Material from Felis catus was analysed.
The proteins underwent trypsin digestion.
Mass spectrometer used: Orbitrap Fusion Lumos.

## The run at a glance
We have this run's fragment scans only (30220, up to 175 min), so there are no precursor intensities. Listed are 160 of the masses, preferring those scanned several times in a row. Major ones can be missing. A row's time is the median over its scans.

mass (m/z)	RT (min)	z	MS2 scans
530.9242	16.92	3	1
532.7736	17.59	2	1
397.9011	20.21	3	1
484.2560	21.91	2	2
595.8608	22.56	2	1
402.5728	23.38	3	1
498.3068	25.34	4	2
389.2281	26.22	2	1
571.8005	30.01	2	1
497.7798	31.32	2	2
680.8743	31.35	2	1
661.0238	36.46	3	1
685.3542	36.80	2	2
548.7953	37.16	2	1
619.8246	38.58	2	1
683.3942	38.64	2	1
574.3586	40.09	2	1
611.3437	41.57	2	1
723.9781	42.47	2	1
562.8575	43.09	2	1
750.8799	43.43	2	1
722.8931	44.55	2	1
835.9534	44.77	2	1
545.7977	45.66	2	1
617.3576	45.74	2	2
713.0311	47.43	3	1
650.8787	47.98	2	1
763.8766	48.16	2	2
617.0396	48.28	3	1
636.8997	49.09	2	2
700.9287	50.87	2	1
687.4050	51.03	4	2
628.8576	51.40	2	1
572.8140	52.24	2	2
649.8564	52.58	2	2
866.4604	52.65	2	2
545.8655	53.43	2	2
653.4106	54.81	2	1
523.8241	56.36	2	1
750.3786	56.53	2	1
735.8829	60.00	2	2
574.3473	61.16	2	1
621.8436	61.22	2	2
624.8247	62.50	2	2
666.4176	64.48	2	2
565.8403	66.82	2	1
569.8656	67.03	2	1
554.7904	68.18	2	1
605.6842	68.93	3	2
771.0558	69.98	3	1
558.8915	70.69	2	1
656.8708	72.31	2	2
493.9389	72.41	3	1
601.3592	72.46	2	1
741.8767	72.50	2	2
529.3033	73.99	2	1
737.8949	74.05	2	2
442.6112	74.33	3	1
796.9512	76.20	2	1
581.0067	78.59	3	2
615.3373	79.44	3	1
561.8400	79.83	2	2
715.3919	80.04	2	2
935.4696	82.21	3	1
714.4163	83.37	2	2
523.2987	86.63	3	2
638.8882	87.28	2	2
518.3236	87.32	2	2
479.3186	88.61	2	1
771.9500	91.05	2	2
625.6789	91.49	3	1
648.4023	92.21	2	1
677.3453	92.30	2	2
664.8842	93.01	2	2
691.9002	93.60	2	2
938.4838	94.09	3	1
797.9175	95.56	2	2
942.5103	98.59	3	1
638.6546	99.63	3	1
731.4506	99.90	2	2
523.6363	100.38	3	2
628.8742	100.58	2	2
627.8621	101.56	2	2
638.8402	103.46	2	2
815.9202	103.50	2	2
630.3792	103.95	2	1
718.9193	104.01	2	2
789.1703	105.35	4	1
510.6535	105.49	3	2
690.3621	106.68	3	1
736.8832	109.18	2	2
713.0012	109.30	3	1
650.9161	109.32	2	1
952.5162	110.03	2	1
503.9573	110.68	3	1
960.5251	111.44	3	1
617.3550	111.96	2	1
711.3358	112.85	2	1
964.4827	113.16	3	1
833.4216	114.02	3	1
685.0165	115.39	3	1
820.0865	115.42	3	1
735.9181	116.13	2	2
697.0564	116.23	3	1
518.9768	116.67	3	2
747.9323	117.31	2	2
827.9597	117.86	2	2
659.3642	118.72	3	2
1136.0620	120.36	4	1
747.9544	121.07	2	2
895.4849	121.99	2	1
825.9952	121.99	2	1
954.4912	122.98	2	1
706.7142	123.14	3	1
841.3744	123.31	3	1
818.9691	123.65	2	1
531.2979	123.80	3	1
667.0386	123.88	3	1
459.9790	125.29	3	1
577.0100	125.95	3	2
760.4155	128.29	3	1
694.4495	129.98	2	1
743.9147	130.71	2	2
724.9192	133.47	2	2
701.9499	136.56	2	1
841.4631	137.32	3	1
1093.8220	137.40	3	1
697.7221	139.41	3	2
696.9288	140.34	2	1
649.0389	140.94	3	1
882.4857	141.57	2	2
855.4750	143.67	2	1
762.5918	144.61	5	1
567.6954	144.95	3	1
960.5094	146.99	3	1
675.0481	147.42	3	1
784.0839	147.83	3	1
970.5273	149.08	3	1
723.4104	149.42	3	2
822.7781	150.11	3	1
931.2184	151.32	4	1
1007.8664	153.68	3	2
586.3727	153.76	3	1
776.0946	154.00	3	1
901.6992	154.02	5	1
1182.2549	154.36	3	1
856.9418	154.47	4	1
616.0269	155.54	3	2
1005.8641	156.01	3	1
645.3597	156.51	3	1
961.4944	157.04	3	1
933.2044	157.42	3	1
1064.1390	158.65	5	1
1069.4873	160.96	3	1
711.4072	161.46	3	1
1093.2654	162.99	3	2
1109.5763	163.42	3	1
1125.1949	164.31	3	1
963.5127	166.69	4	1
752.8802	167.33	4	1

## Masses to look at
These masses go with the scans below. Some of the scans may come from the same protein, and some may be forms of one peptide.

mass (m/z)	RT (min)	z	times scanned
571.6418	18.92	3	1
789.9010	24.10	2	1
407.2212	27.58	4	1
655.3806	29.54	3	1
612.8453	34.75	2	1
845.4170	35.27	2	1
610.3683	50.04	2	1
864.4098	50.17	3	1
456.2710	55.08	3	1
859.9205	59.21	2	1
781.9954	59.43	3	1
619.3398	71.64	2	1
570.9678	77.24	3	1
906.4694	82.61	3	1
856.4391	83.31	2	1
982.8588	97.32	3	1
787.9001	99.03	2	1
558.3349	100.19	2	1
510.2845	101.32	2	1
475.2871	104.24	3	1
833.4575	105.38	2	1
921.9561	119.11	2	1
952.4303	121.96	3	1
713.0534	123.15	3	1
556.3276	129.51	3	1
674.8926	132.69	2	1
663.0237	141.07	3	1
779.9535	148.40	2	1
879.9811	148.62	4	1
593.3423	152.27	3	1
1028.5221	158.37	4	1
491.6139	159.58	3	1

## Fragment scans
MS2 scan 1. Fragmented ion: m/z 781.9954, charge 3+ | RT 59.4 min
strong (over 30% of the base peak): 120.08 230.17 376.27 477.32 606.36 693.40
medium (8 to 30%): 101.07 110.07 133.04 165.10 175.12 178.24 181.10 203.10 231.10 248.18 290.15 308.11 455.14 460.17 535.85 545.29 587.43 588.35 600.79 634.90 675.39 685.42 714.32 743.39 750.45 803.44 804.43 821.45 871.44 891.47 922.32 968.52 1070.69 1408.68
Best candidate: TENDC(+57.02)SSQFC(+57.02)M(+15.99)FQSETK(+229.16) [99%]
From: Serotransferrin (TF, A0ABI7XZV6)
Peak annotations: 693.40 -> y4 | 477.32 -> y2 | 230.17 -> whole tag | 376.27 -> y1 | 120.08 -> Imm-F | 606.36 -> y3 | 968.52 -> y6 | 821.45 -> y5 | 804.43 -> y5-17 | 203.10 -> a2 | 231.10 -> b2 | 803.44 -> y5-18 | 133.04 -> Imm-C(cam) | 588.35 -> y3-18 | 101.07 -> Imm-Q | 460.17 -> b4 | 922.32 -> b8 | 455.14 -> internal FC(+57.02)M(+15.99) | 675.39 -> y4-18 | 308.11 -> internal FC(+57.02)

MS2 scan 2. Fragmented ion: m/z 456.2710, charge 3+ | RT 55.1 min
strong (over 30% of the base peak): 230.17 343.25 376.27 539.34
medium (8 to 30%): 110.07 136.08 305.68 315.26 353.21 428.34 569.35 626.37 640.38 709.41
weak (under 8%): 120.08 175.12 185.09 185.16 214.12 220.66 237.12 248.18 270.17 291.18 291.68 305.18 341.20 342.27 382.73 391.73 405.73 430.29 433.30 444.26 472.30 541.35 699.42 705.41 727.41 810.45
Best candidate: (+229.16)-LPEGTTYK(+229.16) [99%]
From: Serotransferrin (TF, A0ABI7XZV6)
Peak annotations: 343.25 -> b1 | 376.27 -> y1 | 539.34 -> y2 | 230.17 -> whole tag | 315.26 -> a1 | 569.35 -> b3 | 626.37 -> b4 | 136.08 -> Imm-Y | 640.38 -> y3 | 709.41 -> b5-18 | 541.35 -> a3 | 727.41 -> b5 | 699.42 -> a5 | 810.45 -> b6-18 | 270.17 -> y2(2+)

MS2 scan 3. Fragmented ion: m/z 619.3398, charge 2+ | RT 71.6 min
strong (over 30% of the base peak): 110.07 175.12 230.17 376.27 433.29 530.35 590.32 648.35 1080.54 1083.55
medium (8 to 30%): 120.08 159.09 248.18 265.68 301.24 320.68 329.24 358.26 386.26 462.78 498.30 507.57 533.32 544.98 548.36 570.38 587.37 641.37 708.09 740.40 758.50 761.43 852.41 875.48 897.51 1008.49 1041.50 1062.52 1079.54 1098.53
Best candidate: (+229.16)-GVFDLNSTR [99%]
From: Probable imidazolonepropionase (AMDHD1, A0ABI7XUB9)
Peak annotations: 648.35 -> b4 | 230.17 -> whole tag | 590.32 -> y5 | 175.12 -> y1 | 120.08 -> Imm-F | 761.43 -> b5 | 852.41 -> y7 | 358.26 -> a2 | 386.26 -> b2 | 875.48 -> b6 | 533.32 -> b3

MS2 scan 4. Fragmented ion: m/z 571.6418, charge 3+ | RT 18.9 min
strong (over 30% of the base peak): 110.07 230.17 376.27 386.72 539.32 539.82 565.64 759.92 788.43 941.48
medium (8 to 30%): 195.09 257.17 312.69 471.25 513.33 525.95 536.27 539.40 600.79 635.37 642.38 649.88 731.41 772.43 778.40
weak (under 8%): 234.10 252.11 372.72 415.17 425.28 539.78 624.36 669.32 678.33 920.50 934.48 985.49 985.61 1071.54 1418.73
Best candidate: HGGYK(+229.16)PSDEHK(+229.16) [99%]
From: Creatine kinase B-type (CKB, A0ABI7XBY7)
Peak annotations: 788.43 -> y10(2+) | 941.48 -> y6 | 110.07 -> Imm-H | 759.92 -> y9(2+) | 565.64 -> precursor-18(3+) | 386.72 -> b5(2+) | 230.17 -> whole tag | 376.27 -> y1 | 195.09 -> b2 | 471.25 -> y6(2+) | 525.95 -> y10(3+) | 536.27 -> b8(2+) | 642.38 -> y3 | 600.79 -> b9(2+) | 635.37 -> internal GGYK(+229.16) | 649.88 -> y7(2+) | 513.33 -> y2 | 731.41 -> y8(2+) | 257.17 -> y2(2+) | 772.43 -> b5 | 312.69 -> y3-18(2+) | 624.36 -> y3-18 | 234.10 -> b3-18 | 252.11 -> b3 | 415.17 -> b4 | 669.32 -> b10(2+) | 1071.54 -> b8

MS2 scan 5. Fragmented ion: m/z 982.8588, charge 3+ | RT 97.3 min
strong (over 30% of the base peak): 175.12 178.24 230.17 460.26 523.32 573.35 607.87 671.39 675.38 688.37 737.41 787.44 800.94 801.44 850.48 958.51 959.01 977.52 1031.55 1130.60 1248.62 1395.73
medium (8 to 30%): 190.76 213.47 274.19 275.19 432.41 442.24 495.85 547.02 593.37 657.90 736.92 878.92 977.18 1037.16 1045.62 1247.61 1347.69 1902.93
Best candidate: (+229.16)-TEIDK(+229.16)PAQMQVTDVQENSISVR [99%]
From: Fibronectin (FN1, A0ABI7ZSN8)
Peak annotations: 688.37 -> b4 | 801.44 -> b10(2+)+i | 230.17 -> whole tag | 1031.55 -> y9 | 671.39 -> b8(2+) | 523.32 -> b5(2+) | 850.48 -> b11(2+) | 800.94 -> b10(2+) | 675.38 -> y6 | 460.26 -> b2 | 573.35 -> b3 | 175.12 -> y1 | 958.51 -> b13(2+) | 736.92 -> b9(2+) | 1247.61 -> y11 | 977.18 -> precursor-17(3+) | 274.19 -> y2

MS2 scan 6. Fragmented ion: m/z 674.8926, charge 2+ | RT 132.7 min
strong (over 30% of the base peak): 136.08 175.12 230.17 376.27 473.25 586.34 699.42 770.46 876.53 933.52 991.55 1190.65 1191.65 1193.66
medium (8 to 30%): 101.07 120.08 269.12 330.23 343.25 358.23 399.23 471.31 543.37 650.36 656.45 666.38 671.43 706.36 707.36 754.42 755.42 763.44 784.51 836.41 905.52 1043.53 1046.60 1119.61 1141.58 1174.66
Best candidate: (+229.16)-QDLLAYLQR [99%]
From: Catenin alpha 1 (CTNNA1, A0ABI7ZCV9)
Peak annotations: 770.46 -> b5 | 230.17 -> whole tag | 933.52 -> b6 | 876.53 -> y7 | 175.12 -> y1 | 473.25 -> b2 | 699.42 -> b4 | 136.08 -> Imm-Y | 586.34 -> b3 | 991.55 -> y8 | 1046.60 -> b7 | 763.44 -> y6 | 358.23 -> b1 | 330.23 -> a1 | 1174.66 -> b8 | 399.23 -> y3-17 | 905.52 -> a6 | 671.43 -> a4 | 666.38 -> precursor-17(2+) | 650.36 -> y5 | 101.07 -> Imm-Q
Apparently also in the isolation window: (+229.16)-LISLQPPGMTPVSQAPR, 3+, precursor 674.39. Ions: 543.37 -> b3 | 656.45 -> b4 | 754.42 -> y7 | 784.51 -> b5 | 1043.53 -> y10

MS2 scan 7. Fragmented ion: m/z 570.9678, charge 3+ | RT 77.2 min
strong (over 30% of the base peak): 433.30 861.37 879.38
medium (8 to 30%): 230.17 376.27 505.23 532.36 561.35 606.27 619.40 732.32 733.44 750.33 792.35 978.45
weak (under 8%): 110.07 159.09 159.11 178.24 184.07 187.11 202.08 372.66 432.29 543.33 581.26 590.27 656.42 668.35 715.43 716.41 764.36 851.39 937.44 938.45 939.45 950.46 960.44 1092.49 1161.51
Best candidate: (+229.16)-C(+57.02)DTWSVNSVGK(+229.16) [99%]
From: Serotransferrin (TF, A0ABI7XZV6)
Peak annotations: 433.30 -> y2 | 861.37 -> b5-18 | 879.38 -> b5 | 606.27 -> b3 | 532.36 -> y3 | 733.44 -> y5 | 792.35 -> b4 | 619.40 -> y4 | 978.45 -> b6 | 505.23 -> b2 | 376.27 -> y1 | 230.17 -> whole tag | 960.44 -> b6-18 | 764.36 -> a4 | 1161.51 -> b8-18 | 159.09 -> Imm-W | 159.11 -> internal SV-28 | 716.41 -> y5-17 | 202.08 -> internal NS | 851.39 -> a5 | 715.43 -> y5-18 | 1092.49 -> b7 | 184.07 -> internal NS-18 | 187.11 -> internal SV | 950.46 -> a6

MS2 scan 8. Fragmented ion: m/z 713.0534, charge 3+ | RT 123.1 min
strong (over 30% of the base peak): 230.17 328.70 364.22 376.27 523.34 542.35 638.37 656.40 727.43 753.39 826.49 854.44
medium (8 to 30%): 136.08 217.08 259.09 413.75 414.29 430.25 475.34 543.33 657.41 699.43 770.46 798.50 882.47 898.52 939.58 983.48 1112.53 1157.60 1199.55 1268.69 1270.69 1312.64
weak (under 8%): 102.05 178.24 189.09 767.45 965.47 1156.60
Best candidate: (+229.16)-EALLGGQEEVDEYVK(+229.16) [99%]
From: EF-hand domain-containing protein (RCN2, A0ABI7YAS5)
Peak annotations: 376.27 -> y1 | 230.17 -> whole tag | 475.34 -> y2 | 543.33 -> b3 | 882.47 -> y5 | 136.08 -> Imm-Y | 770.46 -> b6 | 898.52 -> b7 | 430.25 -> b2 | 102.05 -> Imm-E | 767.45 -> y4 | 1156.60 -> b9

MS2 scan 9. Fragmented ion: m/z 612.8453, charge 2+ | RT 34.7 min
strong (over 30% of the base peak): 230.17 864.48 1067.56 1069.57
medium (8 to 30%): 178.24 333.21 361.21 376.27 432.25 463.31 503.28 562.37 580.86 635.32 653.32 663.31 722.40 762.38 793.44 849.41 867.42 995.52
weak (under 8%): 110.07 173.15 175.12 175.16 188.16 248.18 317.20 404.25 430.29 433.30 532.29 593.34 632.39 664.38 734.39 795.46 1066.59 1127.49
Best candidate: (+229.16)-MAAC(+57.02)VSK(+229.16) [99%]
From: Serotransferrin (TF, A0ABI7XZV6)
Peak annotations: 230.17 -> whole tag | 864.48 -> y6 | 793.44 -> y5 | 432.25 -> b2 | 361.21 -> b1 | 663.31 -> b4 | 463.31 -> y2 | 722.40 -> y4 | 376.27 -> y1 | 333.21 -> a1 | 503.28 -> b3 | 762.38 -> b5 | 849.41 -> b6 | 562.37 -> y3 | 635.32 -> a4 | 404.25 -> a2

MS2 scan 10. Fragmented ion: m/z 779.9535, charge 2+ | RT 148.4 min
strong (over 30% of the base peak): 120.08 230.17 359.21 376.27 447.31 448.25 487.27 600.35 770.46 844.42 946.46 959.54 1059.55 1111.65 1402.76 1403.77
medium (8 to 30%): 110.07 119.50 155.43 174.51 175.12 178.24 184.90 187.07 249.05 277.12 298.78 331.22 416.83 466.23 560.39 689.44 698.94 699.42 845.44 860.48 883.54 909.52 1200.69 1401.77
Best candidate: (+229.16)-EQIVALLDSVSR [99%]
From: Caspase-3 (CASP3, Q8MJU1)
Peak annotations: 230.17 -> whole tag | 448.25 -> y4 | 770.46 -> b5 | 1111.65 -> b8 | 359.21 -> b1 | 600.35 -> b3 | 959.54 -> y9 | 487.27 -> b2 | 1200.69 -> y11 | 175.12 -> y1 | 699.42 -> b4 | 883.54 -> b6 | 860.48 -> y8 | 331.22 -> a1

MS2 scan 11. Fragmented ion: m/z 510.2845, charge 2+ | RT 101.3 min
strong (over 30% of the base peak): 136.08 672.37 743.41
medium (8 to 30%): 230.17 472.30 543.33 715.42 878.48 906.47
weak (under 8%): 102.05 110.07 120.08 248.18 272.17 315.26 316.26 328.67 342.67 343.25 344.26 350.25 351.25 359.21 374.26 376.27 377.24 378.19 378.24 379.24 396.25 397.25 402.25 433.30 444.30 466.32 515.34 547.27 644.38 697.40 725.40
Best candidate: unidentified

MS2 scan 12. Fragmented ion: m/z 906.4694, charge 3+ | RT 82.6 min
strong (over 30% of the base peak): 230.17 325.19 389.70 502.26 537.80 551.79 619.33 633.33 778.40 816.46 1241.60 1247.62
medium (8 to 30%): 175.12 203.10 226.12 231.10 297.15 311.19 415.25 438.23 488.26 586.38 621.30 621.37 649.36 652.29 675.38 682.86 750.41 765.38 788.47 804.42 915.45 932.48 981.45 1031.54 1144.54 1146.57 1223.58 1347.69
Against scan 5, the neutral mass is about 229.17 Da lighter. Shared peaks include scan 5's y1, y6, y9 and y11. Moved by the same mass: that scan's b2 to 231.10.
Best candidate: TEIDK(+229.16)PAQMQVTDVQENSISVR [90%]
From: Fibronectin (FN1, A0ABI7ZSN8)
Peak annotations: 230.17 -> whole tag | 816.46 -> b5 | 1247.62 -> y11 | 932.48 -> y8 | 1031.54 -> y9 | 1146.57 -> y10 | 804.42 -> y7 | 231.10 -> b2 | 675.38 -> y6 | 203.10 -> a2 | 175.12 -> y1 | 788.47 -> a5 | 915.45 -> y8-17

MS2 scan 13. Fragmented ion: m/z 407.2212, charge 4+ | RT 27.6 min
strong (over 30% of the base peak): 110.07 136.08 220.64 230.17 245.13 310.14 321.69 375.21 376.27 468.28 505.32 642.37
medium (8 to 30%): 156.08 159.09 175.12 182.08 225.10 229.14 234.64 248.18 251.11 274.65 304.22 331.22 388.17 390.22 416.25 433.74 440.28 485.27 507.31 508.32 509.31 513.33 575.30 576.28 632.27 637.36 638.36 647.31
Best candidate: (+229.16)-WC(+57.02)AISHHEK(+229.16) [99%]
From: Serotransferrin (TF, A0ABI7XZV6)
Peak annotations: 376.27 -> y1 | 110.07 -> Imm-H | 230.17 -> whole tag | 642.37 -> y3 | 505.32 -> y2 | 321.69 -> y3(2+) | 576.28 -> b2 | 159.09 -> Imm-W | 433.74 -> y5(2+) | 647.31 -> b3 | 390.22 -> y4(2+) | 416.25 -> b1

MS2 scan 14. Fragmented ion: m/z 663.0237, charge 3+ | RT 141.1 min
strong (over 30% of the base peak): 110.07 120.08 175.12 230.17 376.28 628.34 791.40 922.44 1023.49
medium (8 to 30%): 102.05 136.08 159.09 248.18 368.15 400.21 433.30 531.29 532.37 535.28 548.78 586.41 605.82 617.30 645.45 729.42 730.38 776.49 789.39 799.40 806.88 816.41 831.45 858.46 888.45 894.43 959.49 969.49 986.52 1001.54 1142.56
Best candidate: (+229.16)-EEELSALQEQLELAR [99%]
From: Huntingtin interacting protein 1 (HIP1, A0ABI7WAI4)
Peak annotations: 230.17 -> whole tag | 175.12 -> y1 | 888.45 -> b6 | 858.46 -> y7 | 617.30 -> b3 | 730.38 -> b4 | 986.52 -> y8 | 799.40 -> b5-18 | 102.05 -> Imm-E | 969.49 -> y8-17 | 729.42 -> y6 | 1001.54 -> b7

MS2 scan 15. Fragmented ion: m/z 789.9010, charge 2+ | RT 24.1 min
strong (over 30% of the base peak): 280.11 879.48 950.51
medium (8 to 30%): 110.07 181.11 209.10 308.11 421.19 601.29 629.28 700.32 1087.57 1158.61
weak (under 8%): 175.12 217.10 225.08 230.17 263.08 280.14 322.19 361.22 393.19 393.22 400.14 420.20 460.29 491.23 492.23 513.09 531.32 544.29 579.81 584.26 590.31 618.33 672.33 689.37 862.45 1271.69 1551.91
Best candidate: C(+57.02)FLAHAPNHAVVSR [99%]
From: Serotransferrin (TF, A0ABI7XZV6)
Peak annotations: 879.48 -> y8 | 950.51 -> y9 | 280.11 -> a2 | 1087.57 -> y10 | 421.19 -> b3 | 308.11 -> b2 | 1158.61 -> y11 | 209.10 -> internal AH | 629.28 -> b5 | 110.07 -> Imm-H | 601.29 -> a5 | 181.11 -> internal AH-28 | 700.32 -> b6 | 1271.69 -> y12 | 672.33 -> a6 | 862.45 -> y8-17 | 492.23 -> b4 | 175.12 -> y1 | 420.20 -> internal HAPN | 280.14 -> internal AHA | 579.81 -> y11(2+) | 531.32 -> y5 | 544.29 -> y10(2+) | 393.19 -> a3 | 361.22 -> y3 | 618.33 -> internal PNHAVV | 322.19 -> internal LAH | 393.22 -> internal LAHA | 460.29 -> y4

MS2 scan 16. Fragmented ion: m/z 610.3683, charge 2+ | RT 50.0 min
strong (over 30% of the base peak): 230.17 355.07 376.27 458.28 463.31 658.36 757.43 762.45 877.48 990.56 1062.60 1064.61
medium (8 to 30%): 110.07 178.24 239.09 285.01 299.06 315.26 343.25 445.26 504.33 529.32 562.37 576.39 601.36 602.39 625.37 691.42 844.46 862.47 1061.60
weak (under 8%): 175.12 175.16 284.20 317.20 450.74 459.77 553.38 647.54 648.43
Best candidate: (+229.16)-LDAEVSK(+229.16) [99%]
From: Catenin alpha 1 (CTNNA1, A0ABI7ZCV9)
Peak annotations: 230.17 -> whole tag | 458.28 -> b2 | 658.36 -> b4 | 762.45 -> y5 | 463.31 -> y2 | 877.48 -> y6 | 376.27 -> y1 | 757.43 -> b5 | 562.37 -> y3 | 343.25 -> b1 | 691.42 -> y4 | 315.26 -> a1 | 601.36 -> precursor-18(2+) | 844.46 -> b6 | 529.32 -> b3

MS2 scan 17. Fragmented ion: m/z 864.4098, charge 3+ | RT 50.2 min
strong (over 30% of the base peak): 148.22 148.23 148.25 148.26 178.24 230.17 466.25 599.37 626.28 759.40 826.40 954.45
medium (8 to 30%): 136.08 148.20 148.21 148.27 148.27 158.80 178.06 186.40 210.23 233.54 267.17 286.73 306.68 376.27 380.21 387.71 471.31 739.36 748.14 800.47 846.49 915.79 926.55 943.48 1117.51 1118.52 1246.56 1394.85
Best candidate: (+229.16)-IQQC(+57.02)PSTETAEYQSLC(+57.02)PHGR [99%]
From: Latent transforming growth factor beta binding protein 4 (LTBP4, A0ABI8AM63)
Peak annotations: 759.40 -> b4 | 826.40 -> y7 | 466.25 -> y4 | 599.37 -> b3 | 626.28 -> y5 | 230.17 -> whole tag | 954.45 -> y8 | 1117.51 -> y9 | 1246.56 -> y10 | 471.31 -> b2 | 943.48 -> b6 | 136.08 -> Imm-Y | 739.36 -> y6

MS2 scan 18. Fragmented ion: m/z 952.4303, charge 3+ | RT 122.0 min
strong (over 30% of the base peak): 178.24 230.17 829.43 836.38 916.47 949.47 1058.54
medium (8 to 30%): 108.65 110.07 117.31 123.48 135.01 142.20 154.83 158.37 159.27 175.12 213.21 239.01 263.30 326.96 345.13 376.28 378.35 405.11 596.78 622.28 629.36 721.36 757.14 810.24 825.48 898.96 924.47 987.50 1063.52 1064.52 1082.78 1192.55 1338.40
Best candidate: (+229.16)-MTC(+57.02)VDINEC(+57.02)DEAEAASPLC(+57.02)VNAR with an M+1 precursor [99%]
From: Latent transforming growth factor beta binding protein 4 (LTBP4, A0ABI8AM63)
Peak annotations: 836.38 -> b5 | 829.43 -> y7 | 1058.54 -> y10 | 230.17 -> whole tag | 916.47 -> y8 | 949.47 -> b6 | 1192.55 -> b8 | 987.50 -> y9 | 721.36 -> b4 | 622.28 -> b3 | 405.11 -> internal EC(+57.02)D | 1063.52 -> b7 | 175.12 -> y1

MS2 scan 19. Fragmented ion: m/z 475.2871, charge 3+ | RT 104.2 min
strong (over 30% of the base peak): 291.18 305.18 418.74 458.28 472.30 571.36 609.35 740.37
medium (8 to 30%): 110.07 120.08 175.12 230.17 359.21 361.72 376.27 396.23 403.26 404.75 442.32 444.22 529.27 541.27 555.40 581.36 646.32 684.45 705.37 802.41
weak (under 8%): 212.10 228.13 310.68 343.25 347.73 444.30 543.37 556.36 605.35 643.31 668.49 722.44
Best candidate: (+229.16)-LVLINTPPGDR [90%]
From: Hydroxypyruvate isomerase (putative) (HYI, A0ABI8AF89)
Peak annotations: 230.17 -> whole tag | 555.40 -> b3 | 442.32 -> b2 | 175.12 -> y1 | 444.22 -> y4 | 541.27 -> y5 | 343.25 -> b1 | 668.49 -> b4

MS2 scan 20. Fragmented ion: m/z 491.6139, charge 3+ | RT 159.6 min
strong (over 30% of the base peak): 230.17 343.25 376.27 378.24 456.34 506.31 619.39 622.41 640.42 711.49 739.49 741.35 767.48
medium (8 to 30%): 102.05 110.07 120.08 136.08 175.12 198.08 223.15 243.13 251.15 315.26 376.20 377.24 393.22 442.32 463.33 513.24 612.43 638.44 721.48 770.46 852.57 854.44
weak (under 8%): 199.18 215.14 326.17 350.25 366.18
Best candidate: HLDFLDILLFAR [99%]
From: Cytochrome P450 family 4 subfamily A member 11 (CYP4A11, A0ABI7ZPL5)
Peak annotations: 506.31 -> y4 | 741.35 -> b6 | 619.39 -> y5 | 393.22 -> y3 | 513.24 -> b4 | 120.08 -> Imm-F | 175.12 -> y1 | 251.15 -> b2 | 854.44 -> b7 | 110.07 -> Imm-H | 376.20 -> y3-17 | 223.15 -> a2 | 366.18 -> b3

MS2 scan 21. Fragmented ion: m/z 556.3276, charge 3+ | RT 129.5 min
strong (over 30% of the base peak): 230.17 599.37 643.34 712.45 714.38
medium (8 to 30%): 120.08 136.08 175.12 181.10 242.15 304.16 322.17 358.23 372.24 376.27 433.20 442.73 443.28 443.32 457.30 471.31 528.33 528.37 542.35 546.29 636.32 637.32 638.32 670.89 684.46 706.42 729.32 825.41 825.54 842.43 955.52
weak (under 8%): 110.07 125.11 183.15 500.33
Best candidate: (+229.16)-QLAGILQAPLEER [99%]
From: Vacuolar protein-sorting-associated protein 36 (VPS36, A0ABI7Y0K7)
Peak annotations: 599.37 -> b4 | 712.45 -> b5 | 643.34 -> y5 | 714.38 -> y6 | 230.17 -> whole tag | 842.43 -> y7 | 471.31 -> b2 | 825.54 -> b6 | 358.23 -> b1 | 542.35 -> b3 | 684.46 -> a5 | 175.12 -> y1 | 304.16 -> y2 | 825.41 -> y7-17 | 242.15 -> internal LQ | 322.17 -> y5(2+) | 955.52 -> y8 | 546.29 -> y4 | 433.20 -> y3

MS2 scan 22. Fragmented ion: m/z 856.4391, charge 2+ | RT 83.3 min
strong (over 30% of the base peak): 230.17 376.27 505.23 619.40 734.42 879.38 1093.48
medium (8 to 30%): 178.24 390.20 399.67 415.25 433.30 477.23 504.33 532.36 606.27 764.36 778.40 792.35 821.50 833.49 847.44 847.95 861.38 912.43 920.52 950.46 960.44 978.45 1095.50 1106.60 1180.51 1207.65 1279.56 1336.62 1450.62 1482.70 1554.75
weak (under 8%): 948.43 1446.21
Against scan 7, this peptide measures about 0.98 Da heavier. The peaks in common include scan 7's b3, b4, b5, b6, y1, y2, y3 and y4. Shifted by that mass: scan 7's b7 to 1093.48, y5 to 734.42.
Best candidate: (+229.16)-C(+57.02)DTWSVN(+0.98)SVGK(+229.16) [99%]
From: Serotransferrin (TF, A0ABI7XZV6)
Peak annotations: 619.40 -> y4 | 230.17 -> whole tag | 1093.48 -> b7 | 505.23 -> b2 | 734.42 -> y5 | 879.38 -> b5 | 376.27 -> y1 | 433.30 -> y2 | 792.35 -> b4 | 847.44 -> precursor-18(2+) | 606.27 -> b3 | 978.45 -> b6 | 920.52 -> y7 | 833.49 -> y6 | 764.36 -> a4 | 1207.65 -> y9 | 960.44 -> b6-18 | 390.20 -> b1 | 477.23 -> a2 | 1180.51 -> b8 | 532.36 -> y3 | 1106.60 -> y8 | 950.46 -> a6 | 861.38 -> b5-18

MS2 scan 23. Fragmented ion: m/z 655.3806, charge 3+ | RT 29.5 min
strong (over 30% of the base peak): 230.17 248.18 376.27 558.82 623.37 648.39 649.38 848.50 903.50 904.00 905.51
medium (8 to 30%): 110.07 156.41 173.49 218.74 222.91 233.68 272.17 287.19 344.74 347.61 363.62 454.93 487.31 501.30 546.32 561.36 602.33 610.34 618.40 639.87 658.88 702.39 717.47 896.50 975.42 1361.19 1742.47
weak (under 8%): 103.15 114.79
Best candidate: (+229.16)-TK(+229.16)PSEDSLSGQK(+229.16) [99%]
From: Agenet-like domain-containing protein (FXR2, A0ABI7YF16)
Peak annotations: 230.17 -> whole tag | 558.82 -> b6(2+) | 376.27 -> y1 | 648.39 -> y4 | 848.50 -> y6 | 649.38 -> precursor-18(3+) | 602.33 -> b7(2+) | 561.36 -> y3 | 658.88 -> b8(2+) | 702.39 -> b9(2+) | 344.74 -> b2(2+) | 487.31 -> y2-17

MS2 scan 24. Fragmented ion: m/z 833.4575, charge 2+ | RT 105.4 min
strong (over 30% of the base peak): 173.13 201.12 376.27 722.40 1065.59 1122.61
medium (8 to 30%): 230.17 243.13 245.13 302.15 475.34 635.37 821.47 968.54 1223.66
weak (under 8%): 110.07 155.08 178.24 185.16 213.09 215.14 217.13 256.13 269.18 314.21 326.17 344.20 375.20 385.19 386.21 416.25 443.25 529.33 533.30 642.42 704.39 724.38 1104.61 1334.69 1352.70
Best candidate: TVLETGPFVSC(+57.02)VK(+229.16) [99%]
From: Serotransferrin (TF, A0ABI7XZV6)
Peak annotations: 722.40 -> y4 | 1065.59 -> y7 | 1122.61 -> y8 | 201.12 -> b2 | 376.27 -> y1 | 173.13 -> a2 | 821.47 -> y5 | 635.37 -> y3 | 1223.66 -> y9 | 230.17 -> whole tag | 475.34 -> y2 | 243.13 -> internal LE | 968.54 -> y6 | 245.13 -> internal PF | 302.15 -> internal GPF | 314.21 -> b3 | 1352.70 -> y10 | 217.13 -> internal PF-28 | 533.30 -> y7(2+) | 215.14 -> internal LE-28 | 155.08 -> internal GP | 256.13 -> internal TGP | 443.25 -> b4 | 344.20 -> internal PFV | 704.39 -> y4-18 | 1104.61 -> y8-18 | 1334.69 -> y10-18

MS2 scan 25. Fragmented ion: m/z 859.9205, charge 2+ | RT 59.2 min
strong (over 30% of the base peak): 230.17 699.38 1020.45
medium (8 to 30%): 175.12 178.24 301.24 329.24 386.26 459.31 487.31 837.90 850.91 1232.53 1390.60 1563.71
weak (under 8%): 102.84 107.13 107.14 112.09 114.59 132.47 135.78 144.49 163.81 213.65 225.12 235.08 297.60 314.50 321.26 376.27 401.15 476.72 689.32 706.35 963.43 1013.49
Best candidate: (+229.16)-VGTPDGPC(+57.02)PTGFER [99%]
From: Latent transforming growth factor beta binding protein 4 (LTBP4, A0ABI8AM63)
Peak annotations: 1020.45 -> y9 | 699.38 -> b5 | 230.17 -> whole tag | 487.31 -> b3 | 329.24 -> b1 | 1232.53 -> y11 | 850.91 -> precursor-18(2+) | 301.24 -> a1 | 459.31 -> a3 | 175.12 -> y1 | 386.26 -> b2 | 1390.60 -> y13 | 963.43 -> y8 | 1013.49 -> b8 | 706.35 -> y6 | 689.32 -> y6-17 | 112.09 -> Imm-R-17

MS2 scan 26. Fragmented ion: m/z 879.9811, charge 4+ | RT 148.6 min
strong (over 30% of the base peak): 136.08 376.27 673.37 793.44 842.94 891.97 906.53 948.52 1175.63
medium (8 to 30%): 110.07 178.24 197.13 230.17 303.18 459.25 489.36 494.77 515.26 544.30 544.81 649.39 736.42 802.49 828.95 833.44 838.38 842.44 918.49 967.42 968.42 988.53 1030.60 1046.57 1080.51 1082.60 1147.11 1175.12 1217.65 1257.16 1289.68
Best candidate: (+229.16)-TLTGTVIDSGDGVTHVIPVAEGYVIGSC(+57.02)IK(+229.16) [90%]
From: Actin related protein 3 (ACTR3, A0ABI7YX96)
Peak annotations: 948.52 -> b17(2+) | 793.44 -> y5 | 1175.63 -> b22(2+)+i | 376.27 -> y1 | 891.97 -> b16(2+) | 136.08 -> Imm-Y | 906.53 -> y6 | 842.94 -> b15(2+)+i | 489.36 -> y2 | 736.42 -> y4 | 842.44 -> b15(2+) | 1175.12 -> b22(2+) | 230.17 -> whole tag | 833.44 -> b15-18(2+) | 802.49 -> b6 | 649.39 -> y3 | 1046.57 -> b19(2+) | 110.07 -> Imm-H | 1289.68 -> b11 | 1030.60 -> b8 | 197.13 -> internal PV
Apparently also in the isolation window: (+229.16)-DVQTPFAVELEVLEGHEPDAGR, 3+, precursor 879.78. Ions: 303.18 -> y3 | 515.26 -> y5 | 673.37 -> b4 | 838.38 -> y8 | 967.42 -> y9 | 988.53 -> b7 | 1080.51 -> y10

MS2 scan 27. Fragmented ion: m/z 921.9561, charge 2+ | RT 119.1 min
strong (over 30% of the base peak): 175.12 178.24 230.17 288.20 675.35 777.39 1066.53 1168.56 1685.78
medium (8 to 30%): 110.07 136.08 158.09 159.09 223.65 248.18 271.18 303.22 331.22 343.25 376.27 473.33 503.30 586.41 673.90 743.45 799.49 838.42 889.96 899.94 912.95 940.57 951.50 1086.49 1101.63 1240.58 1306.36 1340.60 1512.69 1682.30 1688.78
Best candidate: (+229.16)-TATGDYIDSSWELR [99%]
From: PH domain-containing protein (FERMT3, A0ABI8AMF2)
Peak annotations: 777.39 -> y6 | 230.17 -> whole tag | 288.20 -> y2 | 1066.53 -> b8 | 675.35 -> b5 | 1168.56 -> y9 | 175.12 -> y1 | 331.22 -> b1 | 838.42 -> b6 | 1512.69 -> y13 | 159.09 -> Imm-W | 912.95 -> precursor-18(2+) | 1340.60 -> y11 | 951.50 -> b7 | 1240.58 -> b10 | 303.22 -> a1 | 136.08 -> Imm-Y | 158.09 -> y1-17 | 503.30 -> b3 | 271.18 -> y2-17

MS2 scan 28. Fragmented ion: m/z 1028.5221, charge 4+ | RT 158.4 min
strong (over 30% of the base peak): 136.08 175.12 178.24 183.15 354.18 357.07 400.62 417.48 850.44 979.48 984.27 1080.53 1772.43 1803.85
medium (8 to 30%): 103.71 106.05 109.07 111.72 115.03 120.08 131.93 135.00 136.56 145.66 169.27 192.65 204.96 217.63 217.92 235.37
Best candidate: not identified

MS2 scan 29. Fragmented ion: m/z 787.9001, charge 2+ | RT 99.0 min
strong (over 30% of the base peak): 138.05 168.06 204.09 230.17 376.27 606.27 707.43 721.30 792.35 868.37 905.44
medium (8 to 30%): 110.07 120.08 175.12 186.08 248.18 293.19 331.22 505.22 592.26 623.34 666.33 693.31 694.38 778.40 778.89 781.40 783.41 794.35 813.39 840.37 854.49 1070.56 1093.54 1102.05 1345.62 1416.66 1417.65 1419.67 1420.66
Best candidate: (+229.16)-C(+57.02)DSEFPSFK(+229.16) [99%]
From: Replication protein A subunit (RPA1, A0ABI8AJ31)
Peak annotations: 230.17 -> whole tag | 707.43 -> y4 | 721.30 -> b4 | 376.27 -> y1 | 868.37 -> b5 | 854.49 -> y5 | 505.22 -> b2 | 693.31 -> a4 | 840.37 -> a5 | 120.08 -> Imm-F | 1070.56 -> y7 | 592.26 -> b3 | 778.89 -> precursor-18(2+)

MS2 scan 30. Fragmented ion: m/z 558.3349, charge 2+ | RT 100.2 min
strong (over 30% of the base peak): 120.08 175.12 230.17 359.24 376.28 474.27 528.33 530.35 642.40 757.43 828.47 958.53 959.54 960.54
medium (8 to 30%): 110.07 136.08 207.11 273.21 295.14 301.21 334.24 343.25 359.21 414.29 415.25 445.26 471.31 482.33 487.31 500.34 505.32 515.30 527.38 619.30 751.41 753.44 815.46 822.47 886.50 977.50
Best candidate: (+229.16)-ALLDDALR [99%]
From: Multimerin 2 (MMRN2, A0ABI7WMI4)
Peak annotations: 757.43 -> b5 | 230.17 -> whole tag | 828.47 -> b6 | 359.24 -> y3 | 175.12 -> y1 | 642.40 -> b4 | 474.27 -> y4 | 414.29 -> b2 | 301.21 -> b1 | 815.46 -> y7 | 273.21 -> a1 | 527.38 -> b3

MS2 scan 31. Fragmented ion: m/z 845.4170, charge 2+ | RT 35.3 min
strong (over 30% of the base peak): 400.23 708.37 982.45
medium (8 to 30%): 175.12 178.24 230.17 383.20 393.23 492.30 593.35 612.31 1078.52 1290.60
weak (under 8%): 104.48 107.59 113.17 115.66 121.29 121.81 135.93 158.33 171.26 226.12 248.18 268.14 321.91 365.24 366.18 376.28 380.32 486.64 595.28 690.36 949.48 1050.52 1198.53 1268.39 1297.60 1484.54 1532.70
Best candidate: (+229.16)-YVTDPSGEPDPQR [99%]
From: NADH dehydrogenase [ubiquinone] 1 beta subcomplex subunit 7 (NDUFB7, A0ABI8AS26)
Peak annotations: 400.23 -> y3 | 708.37 -> b4 | 982.45 -> y9 | 230.17 -> whole tag | 1290.60 -> b10 | 393.23 -> b1 | 492.30 -> b2 | 612.31 -> y5 | 175.12 -> y1 | 593.35 -> b3 | 383.20 -> y3-17 | 1078.52 -> b8 | 365.24 -> a1 | 1050.52 -> a8 | 1198.53 -> y11 | 226.12 -> internal PQ | 1297.60 -> y12 | 690.36 -> b4-18 | 949.48 -> b7 | 595.28 -> y5-17

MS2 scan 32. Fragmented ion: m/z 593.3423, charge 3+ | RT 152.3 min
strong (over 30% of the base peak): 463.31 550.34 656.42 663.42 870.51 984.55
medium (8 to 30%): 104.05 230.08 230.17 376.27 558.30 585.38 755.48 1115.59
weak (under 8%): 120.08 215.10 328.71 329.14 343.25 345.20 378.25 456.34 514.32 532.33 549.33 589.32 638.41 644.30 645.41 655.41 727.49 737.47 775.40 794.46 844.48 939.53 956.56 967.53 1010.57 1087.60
Best candidate: (+229.16)-LIEAVDNMLSSK(+229.16) [99%]
From: EH domain containing 4 (EHD4, A0ABI7XMM9)
Peak annotations: 550.34 -> y3 | 984.55 -> b7 | 656.42 -> b4 | 870.51 -> b6 | 663.42 -> y4 | 463.31 -> y2 | 755.48 -> b5 | 585.38 -> b3 | 376.27 -> y1 | 230.17 -> whole tag | 104.05 -> Imm-M | 1115.59 -> b8 | 230.08 -> internal DN | 456.34 -> b2 | 343.25 -> b1 | 956.56 -> a7 | 532.33 -> y3-18 | 794.46 -> y5 | 638.41 -> b4-18 | 329.14 -> internal VDN | 645.41 -> y4-18 | 737.47 -> b5-18 | 727.49 -> a5 | 967.53 -> b7-17 | 1087.60 -> a8 | 215.10 -> internal VD

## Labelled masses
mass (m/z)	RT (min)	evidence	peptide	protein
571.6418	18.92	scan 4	HGGYK(+229.16)PSDEHK(+229.16)	CKB
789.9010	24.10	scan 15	C(+57.02)FLAHAPNHAVVSR	Serotransferrin (A0ABI7XZV6)
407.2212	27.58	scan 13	(+229.16)-WC(+57.02)AISHHEK(+229.16)	Serotransferrin (A0ABI7XZV6)
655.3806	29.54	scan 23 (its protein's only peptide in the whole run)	(+229.16)-TK(+229.16)PSEDSLSGQK(+229.16)	FXR2 (rests on one peptide)
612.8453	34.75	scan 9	(+229.16)-MAAC(+57.02)VSK(+229.16)	Serotransferrin (A0ABI7XZV6)
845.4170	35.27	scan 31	(+229.16)-YVTDPSGEPDPQR	NDUFB7
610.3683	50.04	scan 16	(+229.16)-LDAEVSK(+229.16)	CTNNA1
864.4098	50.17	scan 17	(+229.16)-IQQC(+57.02)PSTETAEYQSLC(+57.02)PHGR	LTBP4
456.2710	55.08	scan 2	(+229.16)-LPEGTTYK(+229.16)	Serotransferrin (A0ABI7XZV6)
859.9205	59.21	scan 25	(+229.16)-VGTPDGPC(+57.02)PTGFER	LTBP4
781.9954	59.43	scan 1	TENDC(+57.02)SSQFC(+57.02)M(+15.99)FQSETK(+229.16)	Serotransferrin (A0ABI7XZV6)
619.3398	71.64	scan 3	(+229.16)-GVFDLNSTR	AMDHD1
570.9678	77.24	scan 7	(+229.16)-C(+57.02)DTWSVNSVGK(+229.16)	Serotransferrin (A0ABI7XZV6)
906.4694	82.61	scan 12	TEIDK(+229.16)PAQMQVTDVQENSISVR	FN1
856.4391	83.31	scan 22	(+229.16)-C(+57.02)DTWSVN(+0.98)SVGK(+229.16)	Serotransferrin (A0ABI7XZV6)
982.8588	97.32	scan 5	(+229.16)-TEIDK(+229.16)PAQMQVTDVQENSISVR	FN1
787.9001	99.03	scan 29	(+229.16)-C(+57.02)DSEFPSFK(+229.16)	RPA1
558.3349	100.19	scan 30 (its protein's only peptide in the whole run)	(+229.16)-ALLDDALR	MMRN2 (rests on one peptide)
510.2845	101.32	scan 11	unassigned	-
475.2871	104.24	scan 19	(+229.16)-LVLINTPPGDR	HYI
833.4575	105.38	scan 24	TVLETGPFVSC(+57.02)VK(+229.16)	Serotransferrin (A0ABI7XZV6)
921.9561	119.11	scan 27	(+229.16)-TATGDYIDSSWELR	FERMT3
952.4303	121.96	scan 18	(+229.16)-MTC(+57.02)VDINEC(+57.02)DEAEAASPLC(+57.02)VNAR with an M+1 precursor	LTBP4
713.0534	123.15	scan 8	(+229.16)-EALLGGQEEVDEYVK(+229.16)	RCN2
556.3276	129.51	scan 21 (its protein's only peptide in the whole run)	(+229.16)-QLAGILQAPLEER	VPS36 (rests on one peptide)
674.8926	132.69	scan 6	(+229.16)-QDLLAYLQR	CTNNA1
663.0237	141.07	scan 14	(+229.16)-EEELSALQEQLELAR	HIP1
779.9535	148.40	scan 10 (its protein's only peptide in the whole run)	(+229.16)-EQIVALLDSVSR	CASP3 (rests on one peptide)
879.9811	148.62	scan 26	(+229.16)-TLTGTVIDSGDGVTHVIPVAEGYVIGSC(+57.02)IK(+229.16)	ACTR3
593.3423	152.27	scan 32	(+229.16)-LIEAVDNMLSSK(+229.16)	EHD4
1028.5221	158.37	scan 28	unassigned	-
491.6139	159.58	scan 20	HLDFLDILLFAR	CYP4A11

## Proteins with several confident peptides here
- Scans 1, 2, 7, 9, 13, 15, 22 and 24: 7 peptides of Serotransferrin (TF, A0ABI7XZV6). These scans cover residues 48-60, 368-376, 379-389, 606-619, 622-628, 640-656 and 670-677 of its 708 residues.
- Scans 6 and 16: 2 peptides of Catenin alpha 1 (CTNNA1, A0ABI7ZCV9). These scans cover residues 720-726 and 796-804 of its 928 residues.
- Scans 17, 18 and 25: 3 peptides of Latent transforming growth factor beta binding protein 4 (LTBP4, A0ABI8AM63). These scans cover residues 336-349, 1213-1232 and 1563-1585 of its 1617 residues.